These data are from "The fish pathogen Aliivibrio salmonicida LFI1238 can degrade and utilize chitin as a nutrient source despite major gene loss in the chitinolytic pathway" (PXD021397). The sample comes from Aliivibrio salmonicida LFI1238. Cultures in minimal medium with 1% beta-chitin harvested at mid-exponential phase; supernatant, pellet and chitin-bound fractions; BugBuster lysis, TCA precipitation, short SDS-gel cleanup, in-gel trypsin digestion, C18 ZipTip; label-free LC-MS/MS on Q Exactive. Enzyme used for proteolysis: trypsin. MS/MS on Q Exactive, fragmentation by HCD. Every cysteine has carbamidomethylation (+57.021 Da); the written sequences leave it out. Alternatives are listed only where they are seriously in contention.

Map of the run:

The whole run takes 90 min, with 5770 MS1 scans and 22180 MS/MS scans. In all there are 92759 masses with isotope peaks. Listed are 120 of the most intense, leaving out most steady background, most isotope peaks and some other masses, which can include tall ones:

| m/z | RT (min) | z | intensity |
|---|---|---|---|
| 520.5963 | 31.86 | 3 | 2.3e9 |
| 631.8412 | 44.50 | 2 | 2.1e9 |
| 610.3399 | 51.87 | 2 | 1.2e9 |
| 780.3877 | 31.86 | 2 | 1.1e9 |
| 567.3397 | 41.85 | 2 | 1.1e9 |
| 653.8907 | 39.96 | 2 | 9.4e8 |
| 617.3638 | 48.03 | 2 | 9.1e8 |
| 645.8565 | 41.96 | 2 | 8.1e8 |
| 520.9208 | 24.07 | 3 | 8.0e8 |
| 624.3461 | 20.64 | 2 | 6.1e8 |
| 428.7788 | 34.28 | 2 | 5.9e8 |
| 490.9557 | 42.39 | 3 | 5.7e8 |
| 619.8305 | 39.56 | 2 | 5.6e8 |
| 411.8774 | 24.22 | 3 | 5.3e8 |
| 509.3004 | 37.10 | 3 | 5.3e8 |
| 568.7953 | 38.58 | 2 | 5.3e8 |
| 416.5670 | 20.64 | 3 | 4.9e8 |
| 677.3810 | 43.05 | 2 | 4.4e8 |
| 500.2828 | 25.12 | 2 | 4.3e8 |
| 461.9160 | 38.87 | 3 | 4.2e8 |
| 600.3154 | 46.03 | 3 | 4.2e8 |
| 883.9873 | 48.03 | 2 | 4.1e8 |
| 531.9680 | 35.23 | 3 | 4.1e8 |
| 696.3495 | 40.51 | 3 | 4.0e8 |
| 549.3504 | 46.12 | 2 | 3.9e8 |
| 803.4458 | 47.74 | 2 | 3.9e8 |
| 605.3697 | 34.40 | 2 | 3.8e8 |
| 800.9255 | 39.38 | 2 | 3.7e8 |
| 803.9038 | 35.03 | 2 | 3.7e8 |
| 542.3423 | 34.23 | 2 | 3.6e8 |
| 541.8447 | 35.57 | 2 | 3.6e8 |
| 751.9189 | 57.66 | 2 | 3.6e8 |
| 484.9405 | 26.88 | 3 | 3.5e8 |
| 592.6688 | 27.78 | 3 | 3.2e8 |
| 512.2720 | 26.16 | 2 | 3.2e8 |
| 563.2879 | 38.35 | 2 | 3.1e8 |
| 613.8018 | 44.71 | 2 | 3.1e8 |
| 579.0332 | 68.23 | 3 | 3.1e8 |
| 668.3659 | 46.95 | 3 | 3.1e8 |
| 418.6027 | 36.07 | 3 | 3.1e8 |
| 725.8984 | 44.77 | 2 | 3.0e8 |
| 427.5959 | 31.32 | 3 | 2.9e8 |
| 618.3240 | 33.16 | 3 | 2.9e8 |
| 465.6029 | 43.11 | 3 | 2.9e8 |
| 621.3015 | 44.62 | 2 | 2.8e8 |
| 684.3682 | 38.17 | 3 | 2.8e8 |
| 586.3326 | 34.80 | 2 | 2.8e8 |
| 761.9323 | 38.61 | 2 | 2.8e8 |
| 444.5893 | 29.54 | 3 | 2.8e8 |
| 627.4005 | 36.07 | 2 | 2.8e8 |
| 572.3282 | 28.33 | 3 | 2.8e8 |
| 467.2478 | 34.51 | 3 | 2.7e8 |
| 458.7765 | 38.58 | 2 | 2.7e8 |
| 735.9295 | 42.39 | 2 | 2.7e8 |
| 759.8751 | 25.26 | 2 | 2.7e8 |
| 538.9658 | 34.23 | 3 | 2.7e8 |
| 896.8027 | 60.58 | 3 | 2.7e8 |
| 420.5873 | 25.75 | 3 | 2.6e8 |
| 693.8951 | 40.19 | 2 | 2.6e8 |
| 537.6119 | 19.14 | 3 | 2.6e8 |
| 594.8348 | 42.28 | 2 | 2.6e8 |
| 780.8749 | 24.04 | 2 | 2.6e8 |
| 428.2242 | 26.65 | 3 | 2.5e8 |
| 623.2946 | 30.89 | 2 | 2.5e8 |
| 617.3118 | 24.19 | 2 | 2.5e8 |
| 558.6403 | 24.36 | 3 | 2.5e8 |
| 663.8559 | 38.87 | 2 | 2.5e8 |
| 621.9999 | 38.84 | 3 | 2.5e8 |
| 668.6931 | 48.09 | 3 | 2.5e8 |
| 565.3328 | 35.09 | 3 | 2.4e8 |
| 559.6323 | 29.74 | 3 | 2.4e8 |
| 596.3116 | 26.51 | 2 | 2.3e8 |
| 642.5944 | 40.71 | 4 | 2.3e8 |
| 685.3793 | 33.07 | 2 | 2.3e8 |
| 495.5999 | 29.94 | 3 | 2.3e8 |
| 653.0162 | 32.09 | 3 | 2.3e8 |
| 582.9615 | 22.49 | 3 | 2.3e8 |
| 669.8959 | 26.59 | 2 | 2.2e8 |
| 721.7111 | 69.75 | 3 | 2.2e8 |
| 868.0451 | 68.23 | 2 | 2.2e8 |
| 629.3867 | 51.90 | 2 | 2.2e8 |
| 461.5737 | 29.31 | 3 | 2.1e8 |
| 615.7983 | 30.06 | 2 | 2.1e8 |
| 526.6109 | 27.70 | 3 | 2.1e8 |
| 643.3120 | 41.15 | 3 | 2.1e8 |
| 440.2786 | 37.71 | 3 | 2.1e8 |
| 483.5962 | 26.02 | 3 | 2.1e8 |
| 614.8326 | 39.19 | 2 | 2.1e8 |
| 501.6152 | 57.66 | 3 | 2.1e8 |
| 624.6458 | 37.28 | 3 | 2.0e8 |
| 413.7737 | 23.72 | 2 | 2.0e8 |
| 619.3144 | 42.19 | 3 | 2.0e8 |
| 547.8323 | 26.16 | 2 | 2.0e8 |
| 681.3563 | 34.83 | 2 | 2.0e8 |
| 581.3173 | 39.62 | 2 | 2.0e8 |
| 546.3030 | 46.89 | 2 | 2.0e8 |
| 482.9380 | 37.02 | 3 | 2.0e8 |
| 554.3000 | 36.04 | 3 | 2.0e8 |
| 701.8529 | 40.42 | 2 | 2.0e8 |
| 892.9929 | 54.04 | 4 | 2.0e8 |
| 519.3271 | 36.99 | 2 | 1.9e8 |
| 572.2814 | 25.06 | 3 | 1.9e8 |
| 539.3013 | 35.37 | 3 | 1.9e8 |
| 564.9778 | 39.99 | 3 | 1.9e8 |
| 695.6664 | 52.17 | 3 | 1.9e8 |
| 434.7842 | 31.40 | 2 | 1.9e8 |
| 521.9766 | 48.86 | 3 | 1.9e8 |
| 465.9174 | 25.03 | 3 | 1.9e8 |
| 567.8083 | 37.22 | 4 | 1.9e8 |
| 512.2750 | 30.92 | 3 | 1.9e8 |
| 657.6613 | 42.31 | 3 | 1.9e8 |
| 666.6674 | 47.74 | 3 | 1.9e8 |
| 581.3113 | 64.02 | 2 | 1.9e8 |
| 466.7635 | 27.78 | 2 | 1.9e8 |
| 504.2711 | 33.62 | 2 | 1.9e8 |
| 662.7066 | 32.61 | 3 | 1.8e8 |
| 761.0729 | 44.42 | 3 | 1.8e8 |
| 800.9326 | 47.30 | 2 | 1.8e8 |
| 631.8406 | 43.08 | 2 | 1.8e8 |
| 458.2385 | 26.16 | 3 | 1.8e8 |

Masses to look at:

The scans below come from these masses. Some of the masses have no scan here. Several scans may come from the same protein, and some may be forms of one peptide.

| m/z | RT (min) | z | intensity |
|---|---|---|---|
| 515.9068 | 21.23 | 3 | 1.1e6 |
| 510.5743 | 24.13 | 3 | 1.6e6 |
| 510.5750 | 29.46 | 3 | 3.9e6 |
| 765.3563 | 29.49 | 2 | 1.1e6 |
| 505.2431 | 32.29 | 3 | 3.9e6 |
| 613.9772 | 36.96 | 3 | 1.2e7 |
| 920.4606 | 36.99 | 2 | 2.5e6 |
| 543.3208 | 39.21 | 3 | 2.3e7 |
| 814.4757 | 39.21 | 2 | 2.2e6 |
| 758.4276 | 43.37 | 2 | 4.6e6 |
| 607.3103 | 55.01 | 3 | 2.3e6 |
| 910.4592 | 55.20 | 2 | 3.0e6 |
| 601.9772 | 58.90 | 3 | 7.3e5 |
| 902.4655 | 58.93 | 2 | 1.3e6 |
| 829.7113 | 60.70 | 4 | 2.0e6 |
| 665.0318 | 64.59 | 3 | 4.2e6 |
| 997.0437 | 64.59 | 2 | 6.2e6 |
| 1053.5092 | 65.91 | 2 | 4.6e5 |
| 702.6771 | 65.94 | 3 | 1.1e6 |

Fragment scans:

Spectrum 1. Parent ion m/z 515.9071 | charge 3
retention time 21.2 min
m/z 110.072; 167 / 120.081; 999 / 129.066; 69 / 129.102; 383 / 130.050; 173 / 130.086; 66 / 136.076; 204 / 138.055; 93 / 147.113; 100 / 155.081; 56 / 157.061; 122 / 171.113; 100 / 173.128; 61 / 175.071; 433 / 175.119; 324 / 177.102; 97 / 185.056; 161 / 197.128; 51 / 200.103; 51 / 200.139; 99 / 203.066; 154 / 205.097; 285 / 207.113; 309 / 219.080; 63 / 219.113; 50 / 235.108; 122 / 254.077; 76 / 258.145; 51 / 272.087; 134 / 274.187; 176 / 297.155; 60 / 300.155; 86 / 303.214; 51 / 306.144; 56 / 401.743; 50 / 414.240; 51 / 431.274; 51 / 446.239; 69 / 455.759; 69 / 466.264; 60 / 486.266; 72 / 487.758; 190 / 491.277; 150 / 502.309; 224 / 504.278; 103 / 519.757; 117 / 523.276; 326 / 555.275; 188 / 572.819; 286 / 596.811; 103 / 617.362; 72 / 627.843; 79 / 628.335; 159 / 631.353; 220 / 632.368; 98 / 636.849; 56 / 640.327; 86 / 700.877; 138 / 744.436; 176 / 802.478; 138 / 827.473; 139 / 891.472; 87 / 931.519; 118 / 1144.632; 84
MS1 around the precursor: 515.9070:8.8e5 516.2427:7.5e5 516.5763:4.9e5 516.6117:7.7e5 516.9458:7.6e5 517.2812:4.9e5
Peak labels: y1 at 175.119; y2 at 303.214; y3 at 431.274; y4 at 502.309; y5 at 631.353; y6 at 744.436; y7 at 891.472; y7^2+ at 446.239; y8^2+ at 519.757; y9^2+ at 555.275; b2 at 203.066; y7-64 at 827.473; y7-64^2+ at 414.240; y8-64^2+ at 487.758; y9-64^2+ at 523.276; b2-18 at 185.056; b3-18 at 272.087; a2 at 175.071; int. SFA at 306.144; imm F at 120.081
Candidates, best first:
* DSSFAM(+15.99)M(+15.99)LEAQKR (0.99)
From: Glutathione synthetase (gshB, B6EMV4)
Likely also present: FGAQGGVEGLKTEVR, charge 3, m/z 516.61; its peaks: b2 at 205.097; y2 at 274.187; y4 at 504.278; y5 at 632.368; y7 at 802.478; y8 at 931.519; y11 at 1144.632

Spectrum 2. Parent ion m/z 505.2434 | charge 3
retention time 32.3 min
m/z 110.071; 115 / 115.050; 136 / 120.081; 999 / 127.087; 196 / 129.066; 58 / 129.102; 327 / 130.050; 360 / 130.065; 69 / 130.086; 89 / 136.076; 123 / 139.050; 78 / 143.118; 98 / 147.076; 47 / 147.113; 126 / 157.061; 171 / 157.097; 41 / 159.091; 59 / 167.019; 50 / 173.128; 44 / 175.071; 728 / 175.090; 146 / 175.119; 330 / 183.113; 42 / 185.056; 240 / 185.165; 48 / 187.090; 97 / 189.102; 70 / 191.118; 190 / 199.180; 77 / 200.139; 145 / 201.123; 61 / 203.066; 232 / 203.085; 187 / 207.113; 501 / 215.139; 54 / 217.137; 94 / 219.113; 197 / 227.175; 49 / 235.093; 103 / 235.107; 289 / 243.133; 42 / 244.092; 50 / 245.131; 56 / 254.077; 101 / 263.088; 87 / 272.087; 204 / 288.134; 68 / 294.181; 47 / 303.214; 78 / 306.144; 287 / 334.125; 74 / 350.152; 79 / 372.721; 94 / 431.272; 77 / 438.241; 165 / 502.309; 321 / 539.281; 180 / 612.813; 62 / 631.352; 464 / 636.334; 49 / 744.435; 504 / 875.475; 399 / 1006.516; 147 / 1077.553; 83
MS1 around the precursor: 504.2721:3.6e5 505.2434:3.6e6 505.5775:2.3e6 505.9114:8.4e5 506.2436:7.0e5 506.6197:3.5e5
Against scan 1, the neutral mass is about 31.99 Da lighter. Shared peaks include that scan's b2, y1, y2, y3, y4, y5 and y6. Shifted by that mass, divided by the ion's charge: that scan's y9^2+ to 539.281.
Peak labels: y1 at 175.119; y2 at 303.214; y3 at 431.272; y4 at 502.309; y5 at 631.352; y6 at 744.435; y6^2+ at 372.721; y7 at 875.475; y7^2+ at 438.241; y8 at 1006.516; y9 at 1077.553; y9^2+ at 539.281; y10^2+ at 612.813; b2 at 203.066; b2-18 at 185.056; b3-18 at 272.087; a2 at 175.071; int. AM-28 at 175.090; int. FA-28 at 191.118; int. AM at 203.085; int. SF-28 at 207.113; int. LE-28 at 215.139; int. ML-28 at 217.137; int. FA at 219.113; int. MM-28 at 235.093; int. SF at 235.107; int. LE at 243.133; int. ML at 245.131; int. MM at 263.088; int. SFA-18 at 288.134; int. SFA at 306.144; int. AMM at 334.125; int. FAM at 350.152; imm F at 120.081
Candidates, best first:
* DSSFAMMLEAQKR (0.99)
From: Glutathione synthetase (gshB, B6EMV4)

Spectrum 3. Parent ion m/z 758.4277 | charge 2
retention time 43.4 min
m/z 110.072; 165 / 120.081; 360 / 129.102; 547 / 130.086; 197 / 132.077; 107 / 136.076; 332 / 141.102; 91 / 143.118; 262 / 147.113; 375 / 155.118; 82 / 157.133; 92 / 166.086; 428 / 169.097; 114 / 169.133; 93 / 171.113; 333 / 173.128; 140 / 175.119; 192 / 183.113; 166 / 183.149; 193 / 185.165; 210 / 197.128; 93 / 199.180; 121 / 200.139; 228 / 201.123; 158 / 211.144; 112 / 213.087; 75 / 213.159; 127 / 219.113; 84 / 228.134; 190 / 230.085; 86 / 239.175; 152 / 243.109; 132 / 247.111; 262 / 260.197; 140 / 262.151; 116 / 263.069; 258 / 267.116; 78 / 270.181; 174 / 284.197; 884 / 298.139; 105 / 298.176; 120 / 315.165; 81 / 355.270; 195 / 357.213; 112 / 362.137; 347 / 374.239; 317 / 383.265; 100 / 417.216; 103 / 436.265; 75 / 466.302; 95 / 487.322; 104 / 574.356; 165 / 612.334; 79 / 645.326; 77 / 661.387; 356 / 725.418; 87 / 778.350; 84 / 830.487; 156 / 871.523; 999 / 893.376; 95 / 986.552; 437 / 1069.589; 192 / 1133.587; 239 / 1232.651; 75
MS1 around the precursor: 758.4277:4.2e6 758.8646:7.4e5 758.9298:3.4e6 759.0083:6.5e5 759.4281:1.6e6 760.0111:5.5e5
Peak labels: y1 at 147.113; y2 at 260.197; y3 at 374.239; y4 at 487.322; y5 at 574.356; y6 at 661.387; y8 at 871.523; y8^2+ at 436.265; y9 at 986.552; y10 at 1133.587; y11 at 1232.651; b2 at 171.113; b3 at 284.197; b4 at 383.265; b6 at 645.326; y1-18 at 129.102; y1-17 at 130.086; y3-17 at 357.213; y10-64 at 1069.589; b5-64 at 466.302; a2 at 143.118; a4 at 355.270; int. IS-28 at 173.128; int. IS-18 at 183.113; int. PI-28 at 183.149; int. IV-28 at 185.165; int. IN-28 at 200.139; int. IS at 201.123; int. PI at 211.144; int. DP at 213.087; int. IV at 213.159; int. IN at 228.134; int. VM(+15.99) at 247.111; int. M(+15.99)D at 263.069; int. GIV at 270.181; int. PIS at 298.176; int. SIN at 315.165; int. VM(+15.99)D at 362.137; int. GIVM(+15.99) at 417.216; int. PISSIN at 612.334
Candidates, best first:
* LGIVM(+15.99)DPISSINIK (0.99)
From: Glutathione synthetase (gshB, B6EMV4)

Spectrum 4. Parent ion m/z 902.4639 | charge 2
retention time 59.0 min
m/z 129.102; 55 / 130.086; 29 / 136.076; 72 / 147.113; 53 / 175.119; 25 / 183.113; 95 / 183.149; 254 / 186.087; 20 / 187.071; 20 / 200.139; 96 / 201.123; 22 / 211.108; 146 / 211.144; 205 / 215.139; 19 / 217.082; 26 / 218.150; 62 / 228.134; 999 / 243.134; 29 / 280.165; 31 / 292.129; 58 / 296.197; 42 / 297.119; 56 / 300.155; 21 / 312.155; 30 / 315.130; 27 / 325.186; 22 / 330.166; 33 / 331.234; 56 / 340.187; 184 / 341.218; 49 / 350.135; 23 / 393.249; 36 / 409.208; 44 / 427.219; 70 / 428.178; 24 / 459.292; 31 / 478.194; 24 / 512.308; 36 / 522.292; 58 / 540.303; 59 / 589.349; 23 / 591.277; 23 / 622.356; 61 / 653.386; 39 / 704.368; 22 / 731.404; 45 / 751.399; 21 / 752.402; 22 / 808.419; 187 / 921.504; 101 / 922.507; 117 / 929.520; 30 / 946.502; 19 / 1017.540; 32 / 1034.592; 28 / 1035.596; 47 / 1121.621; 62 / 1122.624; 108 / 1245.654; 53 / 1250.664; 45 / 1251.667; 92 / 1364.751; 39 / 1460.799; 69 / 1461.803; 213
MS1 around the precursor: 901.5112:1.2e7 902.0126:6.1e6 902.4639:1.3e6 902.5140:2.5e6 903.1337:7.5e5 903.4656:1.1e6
Peak labels: y1 at 175.119; y5 at 589.349; y8 at 946.502; y9 at 1017.540; y11 at 1245.654; b2 at 217.082; b4-18 at 428.178
Candidates, best first:
* SEQTIDLAELDAVLMR (0.90)
From: Glutathione synthetase (gshB, B6EMV4)
Likely also present: LNIPLESLIGEYQLAK, charge 2, m/z 901.01; its peaks: y1 at 147.113; y2 at 218.150; b2 at 228.134; y3 at 331.234; b3 at 341.218; y4 at 459.292; y5 at 622.356; y6 at 751.399; y7 at 808.419; y8 at 921.504; y9 at 1034.592; y10 at 1121.621; y11 at 1250.664; y13 at 1460.799

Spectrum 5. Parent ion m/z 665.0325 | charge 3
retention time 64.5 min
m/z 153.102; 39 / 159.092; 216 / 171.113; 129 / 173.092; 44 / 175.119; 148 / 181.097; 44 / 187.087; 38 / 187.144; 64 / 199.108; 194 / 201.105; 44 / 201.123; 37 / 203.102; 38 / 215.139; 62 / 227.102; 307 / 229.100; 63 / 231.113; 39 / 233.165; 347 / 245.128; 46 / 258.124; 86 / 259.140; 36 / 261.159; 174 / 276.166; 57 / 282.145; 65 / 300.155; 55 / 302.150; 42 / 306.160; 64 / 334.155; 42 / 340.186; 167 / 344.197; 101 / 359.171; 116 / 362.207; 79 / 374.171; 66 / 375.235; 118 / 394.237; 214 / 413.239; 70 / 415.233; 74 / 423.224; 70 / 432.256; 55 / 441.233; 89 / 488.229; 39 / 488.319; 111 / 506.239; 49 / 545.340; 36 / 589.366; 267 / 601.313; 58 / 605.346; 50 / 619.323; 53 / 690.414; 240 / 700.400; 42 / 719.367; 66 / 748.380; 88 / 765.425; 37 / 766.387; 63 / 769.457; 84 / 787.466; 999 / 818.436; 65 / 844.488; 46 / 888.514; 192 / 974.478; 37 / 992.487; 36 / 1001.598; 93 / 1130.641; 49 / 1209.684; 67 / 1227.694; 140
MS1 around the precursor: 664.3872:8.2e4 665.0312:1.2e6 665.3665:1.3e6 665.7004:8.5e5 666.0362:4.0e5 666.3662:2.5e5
Peak labels: y1 at 175.119; y2 at 276.166; y3 at 375.235; y4 at 488.319; y5 at 589.366; y6 at 690.414; y7 at 787.466; y7^2+ at 394.237; y8 at 888.514; y9 at 1001.598; y10 at 1130.641; y11 at 1227.694; b2 at 261.159; b3 at 362.207; b5 at 619.323; b6 at 766.387; b8 at 992.487; y2-17 at 259.140; y7-18 at 769.457; y11-18 at 1209.684; y11-18^2+ at 605.346; b3-18 at 344.197; b4-18 at 415.233; b5-18 at 601.313; b6-18 at 748.380; b8-18 at 974.478; a2 at 233.165; int. TP-28 at 171.113; int. TA at 173.092; int. TP-18 at 181.097; int. LT-28 at 187.144; int. TP at 199.108; int. VT at 201.123; int. TT at 203.102; int. LT at 215.139; int. PE at 227.102; int. FP at 245.128; int. AW at 258.124; int. TPT-18 at 282.145; int. TPT at 300.155; int. WF-28 at 306.160; int. WF at 334.155; int. PEL at 340.186; int. TAW at 359.171; int. FPE at 374.171; int. LTPT at 413.239; int. PELT at 441.233; int. FTAW at 506.239; imm W at 159.092
Candidates, best first:
* LFTAWFPELTPTTLVTR (0.99)
From: Glutathione synthetase (gshB, B6EMV4)

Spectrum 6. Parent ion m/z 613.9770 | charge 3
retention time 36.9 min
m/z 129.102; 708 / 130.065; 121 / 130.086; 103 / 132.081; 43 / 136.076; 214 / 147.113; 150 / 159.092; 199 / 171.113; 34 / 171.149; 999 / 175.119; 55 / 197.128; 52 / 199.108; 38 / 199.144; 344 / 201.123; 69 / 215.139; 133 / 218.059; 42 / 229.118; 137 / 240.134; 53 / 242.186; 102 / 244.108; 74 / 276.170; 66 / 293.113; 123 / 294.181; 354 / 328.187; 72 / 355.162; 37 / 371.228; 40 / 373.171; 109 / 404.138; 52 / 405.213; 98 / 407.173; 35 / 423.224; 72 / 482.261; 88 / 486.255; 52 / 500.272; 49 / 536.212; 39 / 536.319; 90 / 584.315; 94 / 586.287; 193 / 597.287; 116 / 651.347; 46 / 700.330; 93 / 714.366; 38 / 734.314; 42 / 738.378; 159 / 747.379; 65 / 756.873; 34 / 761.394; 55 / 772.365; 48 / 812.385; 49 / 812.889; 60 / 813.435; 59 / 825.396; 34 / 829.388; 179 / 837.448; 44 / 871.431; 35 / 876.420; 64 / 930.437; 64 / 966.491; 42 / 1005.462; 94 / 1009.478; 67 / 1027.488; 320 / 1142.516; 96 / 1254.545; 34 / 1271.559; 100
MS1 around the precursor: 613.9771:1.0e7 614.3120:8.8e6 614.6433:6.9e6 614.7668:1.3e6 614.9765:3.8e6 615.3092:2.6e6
Peak labels: y1 at 147.113; y2 at 294.181; y3 at 423.224; y4 at 586.287; y5 at 772.365; y6 at 829.388; y7 at 930.437; y8 at 1027.488; y9 at 1142.516; y10 at 1271.559; y11^2+ at 700.330; y12^2+ at 756.873; b2 at 199.144; b3 at 328.187; b7 at 813.435; y1-18 at 129.102; y1-17 at 130.086; y2-18 at 276.170; y3-18 at 405.213; y8-18 at 1009.478; y13-18^2+ at 812.385; a2 at 171.149; int. PT-28 at 171.113; int. PT at 199.108; int. VE-28 at 201.123; int. VE at 229.118; int. LK at 242.186; int. GW at 244.108; int. YE at 293.113; int. KED-18 at 355.162; int. ELK at 371.228; int. KED at 373.171; int. GWY at 407.173; int. LKED at 486.255; int. ELKE at 500.272; int. GWYE at 536.212; int. PTGWYE at 734.314; imm Y at 136.076; imm W at 159.092; y13-18^2+ iso1 at 812.889
Candidates, best first:
* VVELKEDPTGWYEFK (0.99)
From: Glutathione synthetase (gshB, B6EMV4)

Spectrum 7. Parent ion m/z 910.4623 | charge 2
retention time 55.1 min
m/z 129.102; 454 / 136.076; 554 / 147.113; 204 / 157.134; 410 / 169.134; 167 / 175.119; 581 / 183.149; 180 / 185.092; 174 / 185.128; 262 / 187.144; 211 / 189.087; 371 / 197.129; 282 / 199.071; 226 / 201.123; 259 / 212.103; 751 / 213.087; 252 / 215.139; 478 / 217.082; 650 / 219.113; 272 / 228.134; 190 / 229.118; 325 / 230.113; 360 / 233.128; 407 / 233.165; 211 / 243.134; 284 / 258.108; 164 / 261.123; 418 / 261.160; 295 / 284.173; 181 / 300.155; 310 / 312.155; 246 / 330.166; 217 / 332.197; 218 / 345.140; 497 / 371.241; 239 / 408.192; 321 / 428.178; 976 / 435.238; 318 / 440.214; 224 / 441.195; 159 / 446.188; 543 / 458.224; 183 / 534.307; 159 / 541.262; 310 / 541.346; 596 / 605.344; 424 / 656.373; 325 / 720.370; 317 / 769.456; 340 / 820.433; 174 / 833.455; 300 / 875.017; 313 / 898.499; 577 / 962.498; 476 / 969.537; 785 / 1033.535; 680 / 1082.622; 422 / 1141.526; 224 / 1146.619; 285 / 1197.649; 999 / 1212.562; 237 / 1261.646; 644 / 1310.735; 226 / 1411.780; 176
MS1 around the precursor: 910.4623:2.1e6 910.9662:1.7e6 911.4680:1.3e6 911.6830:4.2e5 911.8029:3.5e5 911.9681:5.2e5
Compared with scan 4, the neutral mass is about 16.00 Da heavier. Recurring here: scan 4's b2 and y1. Shifted by that mass: that scan's y5 to 605.344, y8 to 962.498, y9 to 1033.535, y11 to 1261.646.
Peak labels: y1 at 175.119; y3 at 435.238; y4 at 534.307; y5 at 605.344; y6 at 720.370; y7 at 833.455; y8 at 962.498; y9 at 1033.535; y10 at 1146.619; y11 at 1261.646; b2 at 217.082; b3 at 345.140; b4 at 446.188; y3-64 at 371.241; y5-64 at 541.346; y6-64 at 656.373; y7-64 at 769.456; y8-64 at 898.499; y9-64 at 969.537; y10-64 at 1082.622; y11-64 at 1197.649; y12-64 at 1310.735; y13-64 at 1411.780; b2-18 at 199.071; b4-18 at 428.178; b5-18 at 541.262; a2 at 189.087; int. DLA at 300.155; int. TID-18 at 312.155; int. TID at 330.166; int. QTID at 458.224
Candidates, best first:
* SEQTIDLAELDAVLM(+15.99)R (0.99)
From: Glutathione synthetase (gshB, B6EMV4)

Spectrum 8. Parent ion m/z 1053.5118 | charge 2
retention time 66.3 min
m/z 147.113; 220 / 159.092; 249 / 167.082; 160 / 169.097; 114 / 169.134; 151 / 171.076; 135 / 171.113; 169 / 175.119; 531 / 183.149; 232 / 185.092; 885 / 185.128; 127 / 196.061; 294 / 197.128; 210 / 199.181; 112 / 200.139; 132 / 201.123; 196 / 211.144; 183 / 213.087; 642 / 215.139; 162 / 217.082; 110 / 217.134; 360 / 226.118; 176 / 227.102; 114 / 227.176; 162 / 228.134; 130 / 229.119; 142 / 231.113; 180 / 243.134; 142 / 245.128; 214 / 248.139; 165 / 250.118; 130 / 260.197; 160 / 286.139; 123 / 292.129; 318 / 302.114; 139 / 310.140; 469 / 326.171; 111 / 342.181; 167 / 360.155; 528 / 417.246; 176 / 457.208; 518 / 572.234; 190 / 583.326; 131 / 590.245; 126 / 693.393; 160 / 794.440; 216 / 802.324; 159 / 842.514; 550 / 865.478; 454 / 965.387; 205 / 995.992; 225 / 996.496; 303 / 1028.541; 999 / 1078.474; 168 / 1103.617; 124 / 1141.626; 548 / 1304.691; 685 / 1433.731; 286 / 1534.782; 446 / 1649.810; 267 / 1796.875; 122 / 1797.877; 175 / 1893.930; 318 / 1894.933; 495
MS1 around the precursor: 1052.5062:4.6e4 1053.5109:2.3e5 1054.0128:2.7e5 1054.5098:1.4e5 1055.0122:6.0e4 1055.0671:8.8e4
Peak labels: y1 at 175.119; y3 at 417.246; y5 at 693.393; y6 at 794.440; y7 at 865.478; y8 at 1028.541; y9 at 1141.626; y10 at 1304.691; y11 at 1433.731; y12 at 1534.782; y13 at 1649.810; y14 at 1796.875; y15 at 1893.930; y16^2+ at 995.992; b2 at 213.087; b3 at 310.140; b4 at 457.208; b5 at 572.234; b7 at 802.324; b8 at 965.387; b9 at 1078.474; b3-18 at 292.129; a2 at 185.092; int. IL-28 at 199.181; int. LE-28 at 215.139; int. DT at 217.082; int. PF-28 at 217.134; int. IL at 227.176; int. LE at 243.134; int. PF at 245.128; int. PPF at 342.181; int. PFD at 360.155; int. PFDTE at 590.245; y16^2+ iso1 at 996.496; y14 iso1 at 1797.877; y15 iso1 at 1894.933
Candidates, best first:
* DPPFDTEYIYATYILER (0.99)
From: Glutathione synthetase (gshB, B6EMV4)

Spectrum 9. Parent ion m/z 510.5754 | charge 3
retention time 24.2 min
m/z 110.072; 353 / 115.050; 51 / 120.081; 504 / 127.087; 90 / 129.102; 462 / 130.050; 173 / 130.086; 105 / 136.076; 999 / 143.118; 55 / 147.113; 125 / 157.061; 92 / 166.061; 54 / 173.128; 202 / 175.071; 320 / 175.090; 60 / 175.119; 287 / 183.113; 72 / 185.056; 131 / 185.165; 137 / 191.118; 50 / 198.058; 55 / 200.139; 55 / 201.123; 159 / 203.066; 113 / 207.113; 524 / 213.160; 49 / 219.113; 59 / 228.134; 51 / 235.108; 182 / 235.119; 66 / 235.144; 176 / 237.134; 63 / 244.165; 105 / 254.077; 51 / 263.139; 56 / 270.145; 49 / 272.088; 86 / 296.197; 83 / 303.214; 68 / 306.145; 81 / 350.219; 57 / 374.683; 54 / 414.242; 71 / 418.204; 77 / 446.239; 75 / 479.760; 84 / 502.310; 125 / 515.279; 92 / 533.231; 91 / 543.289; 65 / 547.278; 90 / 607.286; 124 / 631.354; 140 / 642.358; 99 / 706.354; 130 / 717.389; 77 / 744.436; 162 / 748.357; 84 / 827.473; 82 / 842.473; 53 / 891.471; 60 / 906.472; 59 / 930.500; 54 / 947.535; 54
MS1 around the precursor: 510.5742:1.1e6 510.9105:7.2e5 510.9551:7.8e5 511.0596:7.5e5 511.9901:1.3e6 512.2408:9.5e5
Compared with scan 1, this peptide measures about 16.00 Da lighter. Recurring here: that scan's b2, y1, y2, y4, y5, y6, y7 and y7^2+. Shifted by that mass, divided by the ion's charge: scan 1's y9^2+ to 547.278.
Peak labels: y1 at 175.119; y2 at 303.214; y4 at 502.310; y5 at 631.354; y6 at 744.436; y7 at 891.471; y7^2+ at 446.239; y9^2+ at 547.278; b2 at 203.066; y3-17 at 414.242; y7-64 at 827.473; y9-64^2+ at 515.279; b2-18 at 185.056; b3-18 at 272.088; a2 at 175.071; int. SFA at 306.145; imm F at 120.081
Candidates, best first:
* DSSFAMM(+15.99)LEAQKR (0.98)
From: Glutathione synthetase (gshB, B6EMV4)

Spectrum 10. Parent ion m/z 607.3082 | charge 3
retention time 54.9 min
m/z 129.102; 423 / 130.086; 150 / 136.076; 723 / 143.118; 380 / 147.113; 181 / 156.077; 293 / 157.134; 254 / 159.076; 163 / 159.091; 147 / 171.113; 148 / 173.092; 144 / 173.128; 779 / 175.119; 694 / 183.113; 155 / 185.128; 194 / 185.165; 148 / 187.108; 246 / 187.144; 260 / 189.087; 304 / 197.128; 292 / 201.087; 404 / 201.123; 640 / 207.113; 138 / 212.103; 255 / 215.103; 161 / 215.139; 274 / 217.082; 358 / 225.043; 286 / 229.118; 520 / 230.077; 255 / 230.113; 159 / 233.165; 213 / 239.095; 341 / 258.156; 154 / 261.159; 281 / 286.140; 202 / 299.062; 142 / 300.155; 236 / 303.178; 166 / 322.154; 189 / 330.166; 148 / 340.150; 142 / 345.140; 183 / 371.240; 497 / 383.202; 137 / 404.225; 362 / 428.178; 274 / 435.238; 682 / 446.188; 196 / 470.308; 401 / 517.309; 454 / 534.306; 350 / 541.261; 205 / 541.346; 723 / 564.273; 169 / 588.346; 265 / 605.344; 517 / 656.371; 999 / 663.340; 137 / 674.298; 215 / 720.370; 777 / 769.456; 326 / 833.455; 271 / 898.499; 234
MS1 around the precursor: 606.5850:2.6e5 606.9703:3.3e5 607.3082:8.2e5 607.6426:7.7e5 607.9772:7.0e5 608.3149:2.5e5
The same neutral mass as scan 7, in a different charge state and at about the same time. Recurring here: scan 7's b3, b4, y1, y3, y4, y5, y6 and y7.
Peak labels: y1 at 175.119; y2 at 322.154; y3 at 435.238; y4 at 534.306; y5 at 605.344; y5^2+ at 303.178; y6 at 720.370; y7 at 833.455; b2 at 217.082; b3 at 345.140; b4 at 446.188; b6 at 674.298; y2-64 at 258.156; y3-64 at 371.240; y4-64 at 470.308; y5-64 at 541.346; y6-64 at 656.371; y7-64 at 769.456; y8-64 at 898.499; b4-18 at 428.178; b5-18 at 541.261; a2 at 189.087; int. DAV at 286.140; int. DLA at 300.155; int. TID at 330.166
Candidates, best first:
* SEQTIDLAELDAVLM(+15.99)R (0.99)
From: Glutathione synthetase (gshB, B6EMV4)

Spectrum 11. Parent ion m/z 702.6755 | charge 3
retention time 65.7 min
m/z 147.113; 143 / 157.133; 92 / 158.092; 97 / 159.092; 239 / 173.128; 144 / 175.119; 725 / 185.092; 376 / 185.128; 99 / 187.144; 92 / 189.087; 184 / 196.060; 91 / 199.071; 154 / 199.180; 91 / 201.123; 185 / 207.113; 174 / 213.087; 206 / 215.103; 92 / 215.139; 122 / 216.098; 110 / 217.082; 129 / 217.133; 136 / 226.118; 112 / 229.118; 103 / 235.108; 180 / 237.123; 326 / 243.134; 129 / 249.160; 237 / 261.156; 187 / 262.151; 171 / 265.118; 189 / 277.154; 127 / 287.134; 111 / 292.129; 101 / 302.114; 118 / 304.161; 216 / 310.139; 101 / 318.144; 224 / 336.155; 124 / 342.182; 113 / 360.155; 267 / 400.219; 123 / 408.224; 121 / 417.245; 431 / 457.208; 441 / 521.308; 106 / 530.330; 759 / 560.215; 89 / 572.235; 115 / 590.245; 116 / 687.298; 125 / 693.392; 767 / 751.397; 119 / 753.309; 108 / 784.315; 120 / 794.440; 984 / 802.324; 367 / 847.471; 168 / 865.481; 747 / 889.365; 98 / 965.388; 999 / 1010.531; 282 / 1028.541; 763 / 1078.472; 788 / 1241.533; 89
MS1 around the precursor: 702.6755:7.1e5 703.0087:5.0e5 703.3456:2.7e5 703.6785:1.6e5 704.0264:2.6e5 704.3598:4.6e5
Same neutral mass as scan 8, in a different charge state. The peaks in common include that scan's b8, b9, y1, y3, y5, y6, y7 and y8.
Peak labels: y1 at 175.119; y2 at 304.161; y3 at 417.245; y4 at 530.330; y5 at 693.392; y6 at 794.440; y7 at 865.481; y8 at 1028.541; b2 at 213.087; b3 at 310.139; b4 at 457.208; b5 at 572.235; b7 at 802.324; b8 at 965.388; b9 at 1078.472; b10 at 1241.533; y1-17 at 158.092; y2-17 at 287.134; y3-17 at 400.219; y7-18 at 847.471; y8-18 at 1010.531; b3-18 at 292.129; b7-18 at 784.315; a2 at 185.092; int. DT-28 at 189.087; int. DT-18 at 199.071; int. YA-28 at 207.113; int. LE-28 at 215.139; int. DT at 217.082; int. YA at 235.108; int. TY-28 at 237.123; int. LE at 243.134; int. YI-28 at 249.160; int. TY at 265.118; int. YI at 277.154; int. YAT-18 at 318.144; int. YAT at 336.155; int. PPF at 342.182; int. PFD at 360.155; int. PFDTE at 590.245; int. PPFDTE at 687.298; int. PFDTEY at 753.309
Candidates, best first:
* DPPFDTEYIYATYILER (0.99)
From: Glutathione synthetase (gshB, B6EMV4)

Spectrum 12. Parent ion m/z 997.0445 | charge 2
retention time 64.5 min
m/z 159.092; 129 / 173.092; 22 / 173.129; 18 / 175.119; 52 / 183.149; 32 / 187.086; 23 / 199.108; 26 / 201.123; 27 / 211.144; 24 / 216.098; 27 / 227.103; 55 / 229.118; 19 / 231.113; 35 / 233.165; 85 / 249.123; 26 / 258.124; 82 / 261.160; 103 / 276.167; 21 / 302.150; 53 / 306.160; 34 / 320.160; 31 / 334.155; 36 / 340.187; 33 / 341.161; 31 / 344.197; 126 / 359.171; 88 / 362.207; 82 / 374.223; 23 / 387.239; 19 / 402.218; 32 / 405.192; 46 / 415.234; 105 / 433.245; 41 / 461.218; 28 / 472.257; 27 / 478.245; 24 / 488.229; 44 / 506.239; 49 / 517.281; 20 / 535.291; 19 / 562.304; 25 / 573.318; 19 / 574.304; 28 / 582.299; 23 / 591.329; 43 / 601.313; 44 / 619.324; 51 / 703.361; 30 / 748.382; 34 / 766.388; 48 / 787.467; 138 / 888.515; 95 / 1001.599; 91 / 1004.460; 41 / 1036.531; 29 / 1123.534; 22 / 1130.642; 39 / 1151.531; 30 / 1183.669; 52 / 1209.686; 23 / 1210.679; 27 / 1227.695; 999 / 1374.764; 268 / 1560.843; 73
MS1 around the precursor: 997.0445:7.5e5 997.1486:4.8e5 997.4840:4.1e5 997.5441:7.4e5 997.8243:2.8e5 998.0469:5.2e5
Same neutral mass as scan 5, at another charge and at about the same time. Recurring here: that scan's b6, y1, y2, y7, y8, y9, y10 and y11.
Peak labels: y1 at 175.119; y2 at 276.167; y7 at 787.467; y8 at 888.515; y9 at 1001.599; y10 at 1130.642; y11 at 1227.695; y12 at 1374.764; y13 at 1560.843; b2 at 261.160; b3 at 362.207; b4 at 433.245; b5 at 619.324; b6 at 766.388; y11-18 at 1209.686; b3-18 at 344.197; b4-18 at 415.234; b5-18 at 601.313; b6-18 at 748.382; a2 at 233.165; a5 at 591.329; int. TA at 173.092; int. VT-28 at 173.129; int. TP at 199.108; int. VT at 201.123; int. PE at 227.103; int. FT-18 at 231.113; int. FT at 249.123; int. AW at 258.124; int. FTA-18 at 302.150; int. WF-28 at 306.160; int. FTA at 320.160; int. WF at 334.155; int. PEL at 340.187; int. TAW-18 at 341.161; int. TAW at 359.171; int. AWF at 405.192; int. FTAW at 506.239; imm W at 159.092; y11-18 iso1 at 1210.679
Candidates, best first:
* LFTAWFPELTPTTLVTR (0.99)
From: Glutathione synthetase (gshB, B6EMV4)

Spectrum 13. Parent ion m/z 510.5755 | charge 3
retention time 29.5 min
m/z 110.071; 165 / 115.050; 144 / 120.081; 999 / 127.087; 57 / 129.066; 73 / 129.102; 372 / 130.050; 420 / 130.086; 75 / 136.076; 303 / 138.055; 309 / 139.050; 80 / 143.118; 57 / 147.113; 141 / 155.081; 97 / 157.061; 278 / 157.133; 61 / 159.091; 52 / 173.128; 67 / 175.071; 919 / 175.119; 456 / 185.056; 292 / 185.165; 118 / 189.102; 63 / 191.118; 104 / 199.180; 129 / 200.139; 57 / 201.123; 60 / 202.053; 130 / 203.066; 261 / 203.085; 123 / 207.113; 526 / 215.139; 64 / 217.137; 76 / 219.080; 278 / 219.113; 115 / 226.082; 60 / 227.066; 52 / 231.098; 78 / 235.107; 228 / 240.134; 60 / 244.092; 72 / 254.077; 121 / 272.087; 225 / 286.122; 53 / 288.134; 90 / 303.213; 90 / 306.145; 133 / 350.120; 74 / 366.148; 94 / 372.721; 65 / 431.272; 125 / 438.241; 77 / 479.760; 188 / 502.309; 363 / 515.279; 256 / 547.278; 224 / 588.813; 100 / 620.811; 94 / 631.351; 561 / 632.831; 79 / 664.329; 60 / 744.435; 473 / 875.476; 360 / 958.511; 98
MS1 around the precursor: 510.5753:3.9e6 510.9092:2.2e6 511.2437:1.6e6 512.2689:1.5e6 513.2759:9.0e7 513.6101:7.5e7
Same precursor as scan 9, but 5 min later. A modification may sit on another residue here, which would move the fragments between the two sites. Shared peaks include that scan's b2, y1, y2, y4, y5, y6 and y9^2+.
Peak labels: y1 at 175.119; y2 at 303.213; y3 at 431.272; y4 at 502.309; y5 at 631.351; y6 at 744.435; y6^2+ at 372.721; y7 at 875.476; y7^2+ at 438.241; y9^2+ at 547.278; y10^2+ at 620.811; y11^2+ at 664.329; b2 at 203.066; y8-64 at 958.511; y9-64^2+ at 515.279; y10-64^2+ at 588.813; b2-18 at 185.056; b3-18 at 272.087; a2 at 175.071; int. FA-28 at 191.118; int. SF-28 at 207.113; int. AM(+15.99) at 219.080; int. FA at 219.113; int. SF at 235.107; int. SFA-18 at 288.134; int. SFA at 306.145; int. AM(+15.99)M at 350.120; int. FAM(+15.99) at 366.148; imm F at 120.081
Candidates, best first:
* DSSFAM(+15.99)MLEAQKR (0.99)
From: Glutathione synthetase (gshB, B6EMV4)

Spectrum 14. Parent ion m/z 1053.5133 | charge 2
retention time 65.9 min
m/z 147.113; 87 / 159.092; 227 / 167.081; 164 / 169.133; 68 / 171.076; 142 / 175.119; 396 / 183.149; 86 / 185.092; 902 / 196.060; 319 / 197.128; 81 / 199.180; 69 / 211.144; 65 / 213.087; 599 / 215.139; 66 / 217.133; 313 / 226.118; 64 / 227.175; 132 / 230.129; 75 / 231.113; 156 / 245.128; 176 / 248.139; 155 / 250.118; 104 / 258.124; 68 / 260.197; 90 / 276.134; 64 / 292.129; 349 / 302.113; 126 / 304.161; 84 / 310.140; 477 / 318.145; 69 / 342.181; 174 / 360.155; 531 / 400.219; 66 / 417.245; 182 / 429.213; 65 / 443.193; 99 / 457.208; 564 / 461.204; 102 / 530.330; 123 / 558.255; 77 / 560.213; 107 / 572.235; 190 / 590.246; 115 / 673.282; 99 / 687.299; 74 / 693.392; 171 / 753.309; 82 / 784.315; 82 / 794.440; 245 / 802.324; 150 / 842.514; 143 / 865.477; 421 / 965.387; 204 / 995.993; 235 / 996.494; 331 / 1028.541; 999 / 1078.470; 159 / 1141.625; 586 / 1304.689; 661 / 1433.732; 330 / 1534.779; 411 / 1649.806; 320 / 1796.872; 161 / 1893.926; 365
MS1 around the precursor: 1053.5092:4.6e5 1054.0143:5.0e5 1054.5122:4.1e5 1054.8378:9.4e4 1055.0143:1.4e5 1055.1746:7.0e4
Same precursor as scan 8 and at about the same time. Shared peaks include that scan's y9, y10, y11, y12, y13, y14, y15 and y16^2+.
Peak labels: y1 at 175.119; y2 at 304.161; y3 at 417.245; y4 at 530.330; y5 at 693.392; y6 at 794.440; y7 at 865.477; y8 at 1028.541; y9 at 1141.625; y10 at 1304.689; y11 at 1433.732; y12 at 1534.779; y13 at 1649.806; y14 at 1796.872; y15 at 1893.926; y16^2+ at 995.993; b2 at 213.087; b3 at 310.140; b4 at 457.208; b5 at 572.235; b6 at 673.282; b7 at 802.324; b8 at 965.387; b9 at 1078.470; y3-17 at 400.219; b3-18 at 292.129; b7-18 at 784.315; a2 at 185.092; a4 at 429.213; int. IL-28 at 199.180; int. PF-28 at 217.133; int. IL at 227.175; int. PF at 245.128; int. PPF at 342.181; int. PFD at 360.155; int. PFDT at 461.204; int. PPFDT at 558.255; int. PFDTE at 590.246; int. PPFDTE at 687.299; int. PFDTEY at 753.309; y16^2+ iso1 at 996.494
Candidates, best first:
* DPPFDTEYIYATYILER (0.90)
From: Glutathione synthetase (gshB, B6EMV4)

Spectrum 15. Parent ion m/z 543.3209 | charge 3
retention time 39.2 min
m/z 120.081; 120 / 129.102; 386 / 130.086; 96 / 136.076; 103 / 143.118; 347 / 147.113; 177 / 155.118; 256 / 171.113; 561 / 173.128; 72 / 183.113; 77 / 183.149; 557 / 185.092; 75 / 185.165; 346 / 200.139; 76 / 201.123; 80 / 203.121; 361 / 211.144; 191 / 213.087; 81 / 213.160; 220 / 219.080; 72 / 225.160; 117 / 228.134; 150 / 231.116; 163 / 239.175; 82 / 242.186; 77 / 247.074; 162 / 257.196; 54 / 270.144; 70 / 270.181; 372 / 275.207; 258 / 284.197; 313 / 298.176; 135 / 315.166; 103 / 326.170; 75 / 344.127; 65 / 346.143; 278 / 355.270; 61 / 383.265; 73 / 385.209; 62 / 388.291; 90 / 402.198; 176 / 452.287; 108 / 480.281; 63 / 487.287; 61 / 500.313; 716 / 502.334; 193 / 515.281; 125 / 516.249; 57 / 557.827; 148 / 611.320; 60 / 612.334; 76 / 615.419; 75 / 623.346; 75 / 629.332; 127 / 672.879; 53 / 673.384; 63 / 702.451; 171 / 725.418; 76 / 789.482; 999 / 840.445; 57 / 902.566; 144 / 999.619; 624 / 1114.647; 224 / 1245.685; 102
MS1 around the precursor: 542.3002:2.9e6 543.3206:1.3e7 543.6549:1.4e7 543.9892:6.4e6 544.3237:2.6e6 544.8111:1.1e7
Compared with scan 3, the neutral mass is about 112.10 Da heavier. Recurring here: that scan's b2, b3, b4 and y1. Shifted by that mass: that scan's y10 to 1245.685 (y11 here).
Peak labels: y1 at 147.113; y2 at 275.207; y3 at 388.291; y4 at 502.334; y5 at 615.419; y6 at 702.451; y7 at 789.482; y8 at 902.566; y9 at 999.619; y9^2+ at 500.313; y10 at 1114.647; y10^2+ at 557.827; y11 at 1245.685; y11^2+ at 623.346; y12^2+ at 672.879; b2 at 171.113; b3 at 284.197; b4 at 383.265; b6 at 629.332; y1-18 at 129.102; y1-17 at 130.086; y2-18 at 257.196; b6-18 at 611.320; a2 at 143.118; a4 at 355.270; int. IS-28 at 173.128; int. IS-18 at 183.113; int. PI-28 at 183.149; int. DP-28 at 185.092; int. IV-28 at 185.165; int. IN-28 at 200.139; int. IS at 201.123; int. VM-28 at 203.121; int. PI at 211.144; int. DP at 213.087; int. IV at 213.160; int. MD-28 at 219.080; int. IN at 228.134; int. VM at 231.116; int. IK at 242.186; int. MD at 247.074; int. GIV at 270.181; int. PIS at 298.176; int. SIN at 315.166; int. DPI at 326.170; int. MDP at 344.127; int. VMD at 346.143; int. PISS at 385.209; int. SSIN at 402.198; int. PISSIN at 612.334; y12^2+ iso1 at 673.384
Candidates, best first:
* LGIVMDPISSINIKK (0.99)
From: Glutathione synthetase (gshB, B6EMV4)

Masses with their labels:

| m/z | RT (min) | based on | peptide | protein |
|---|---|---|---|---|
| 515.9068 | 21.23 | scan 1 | DSSFAM(+15.99)M(+15.99)LEAQKR | gshB |
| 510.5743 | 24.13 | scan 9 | DSSFAMM(+15.99)LEAQKR | gshB |
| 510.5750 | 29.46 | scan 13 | DSSFAM(+15.99)MLEAQKR | gshB |
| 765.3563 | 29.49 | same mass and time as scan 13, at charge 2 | DSSFAM(+15.99)MLEAQKR | gshB |
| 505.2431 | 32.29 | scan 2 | DSSFAMMLEAQKR | gshB |
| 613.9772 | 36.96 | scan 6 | VVELKEDPTGWYEFK | gshB |
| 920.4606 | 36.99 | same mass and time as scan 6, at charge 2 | VVELKEDPTGWYEFK | gshB |
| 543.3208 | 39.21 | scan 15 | LGIVMDPISSINIKK | gshB |
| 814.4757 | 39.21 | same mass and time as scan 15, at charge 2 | LGIVMDPISSINIKK | gshB |
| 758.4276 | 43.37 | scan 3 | LGIVM(+15.99)DPISSINIK | gshB |
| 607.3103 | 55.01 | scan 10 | SEQTIDLAELDAVLM(+15.99)R | gshB |
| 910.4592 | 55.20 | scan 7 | SEQTIDLAELDAVLM(+15.99)R | gshB |
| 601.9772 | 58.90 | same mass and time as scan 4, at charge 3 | SEQTIDLAELDAVLMR | gshB |
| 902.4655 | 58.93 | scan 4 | SEQTIDLAELDAVLMR | gshB |
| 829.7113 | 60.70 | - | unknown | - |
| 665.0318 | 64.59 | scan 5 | LFTAWFPELTPTTLVTR | gshB |
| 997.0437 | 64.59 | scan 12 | LFTAWFPELTPTTLVTR | gshB |
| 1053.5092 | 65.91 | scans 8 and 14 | DPPFDTEYIYATYILER | gshB |
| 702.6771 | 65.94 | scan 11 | DPPFDTEYIYATYILER | gshB |

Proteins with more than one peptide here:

- Scans 1, 2, 3, 4, 5, 6, 7, 8, 9, 10, 11, 12, 13, 14 and 15: 7 peptides of Glutathione synthetase (gshB, B6EMV4). These scans cover residues 14-41, 66-96, 98-114 and 136-152 of its 328 residues.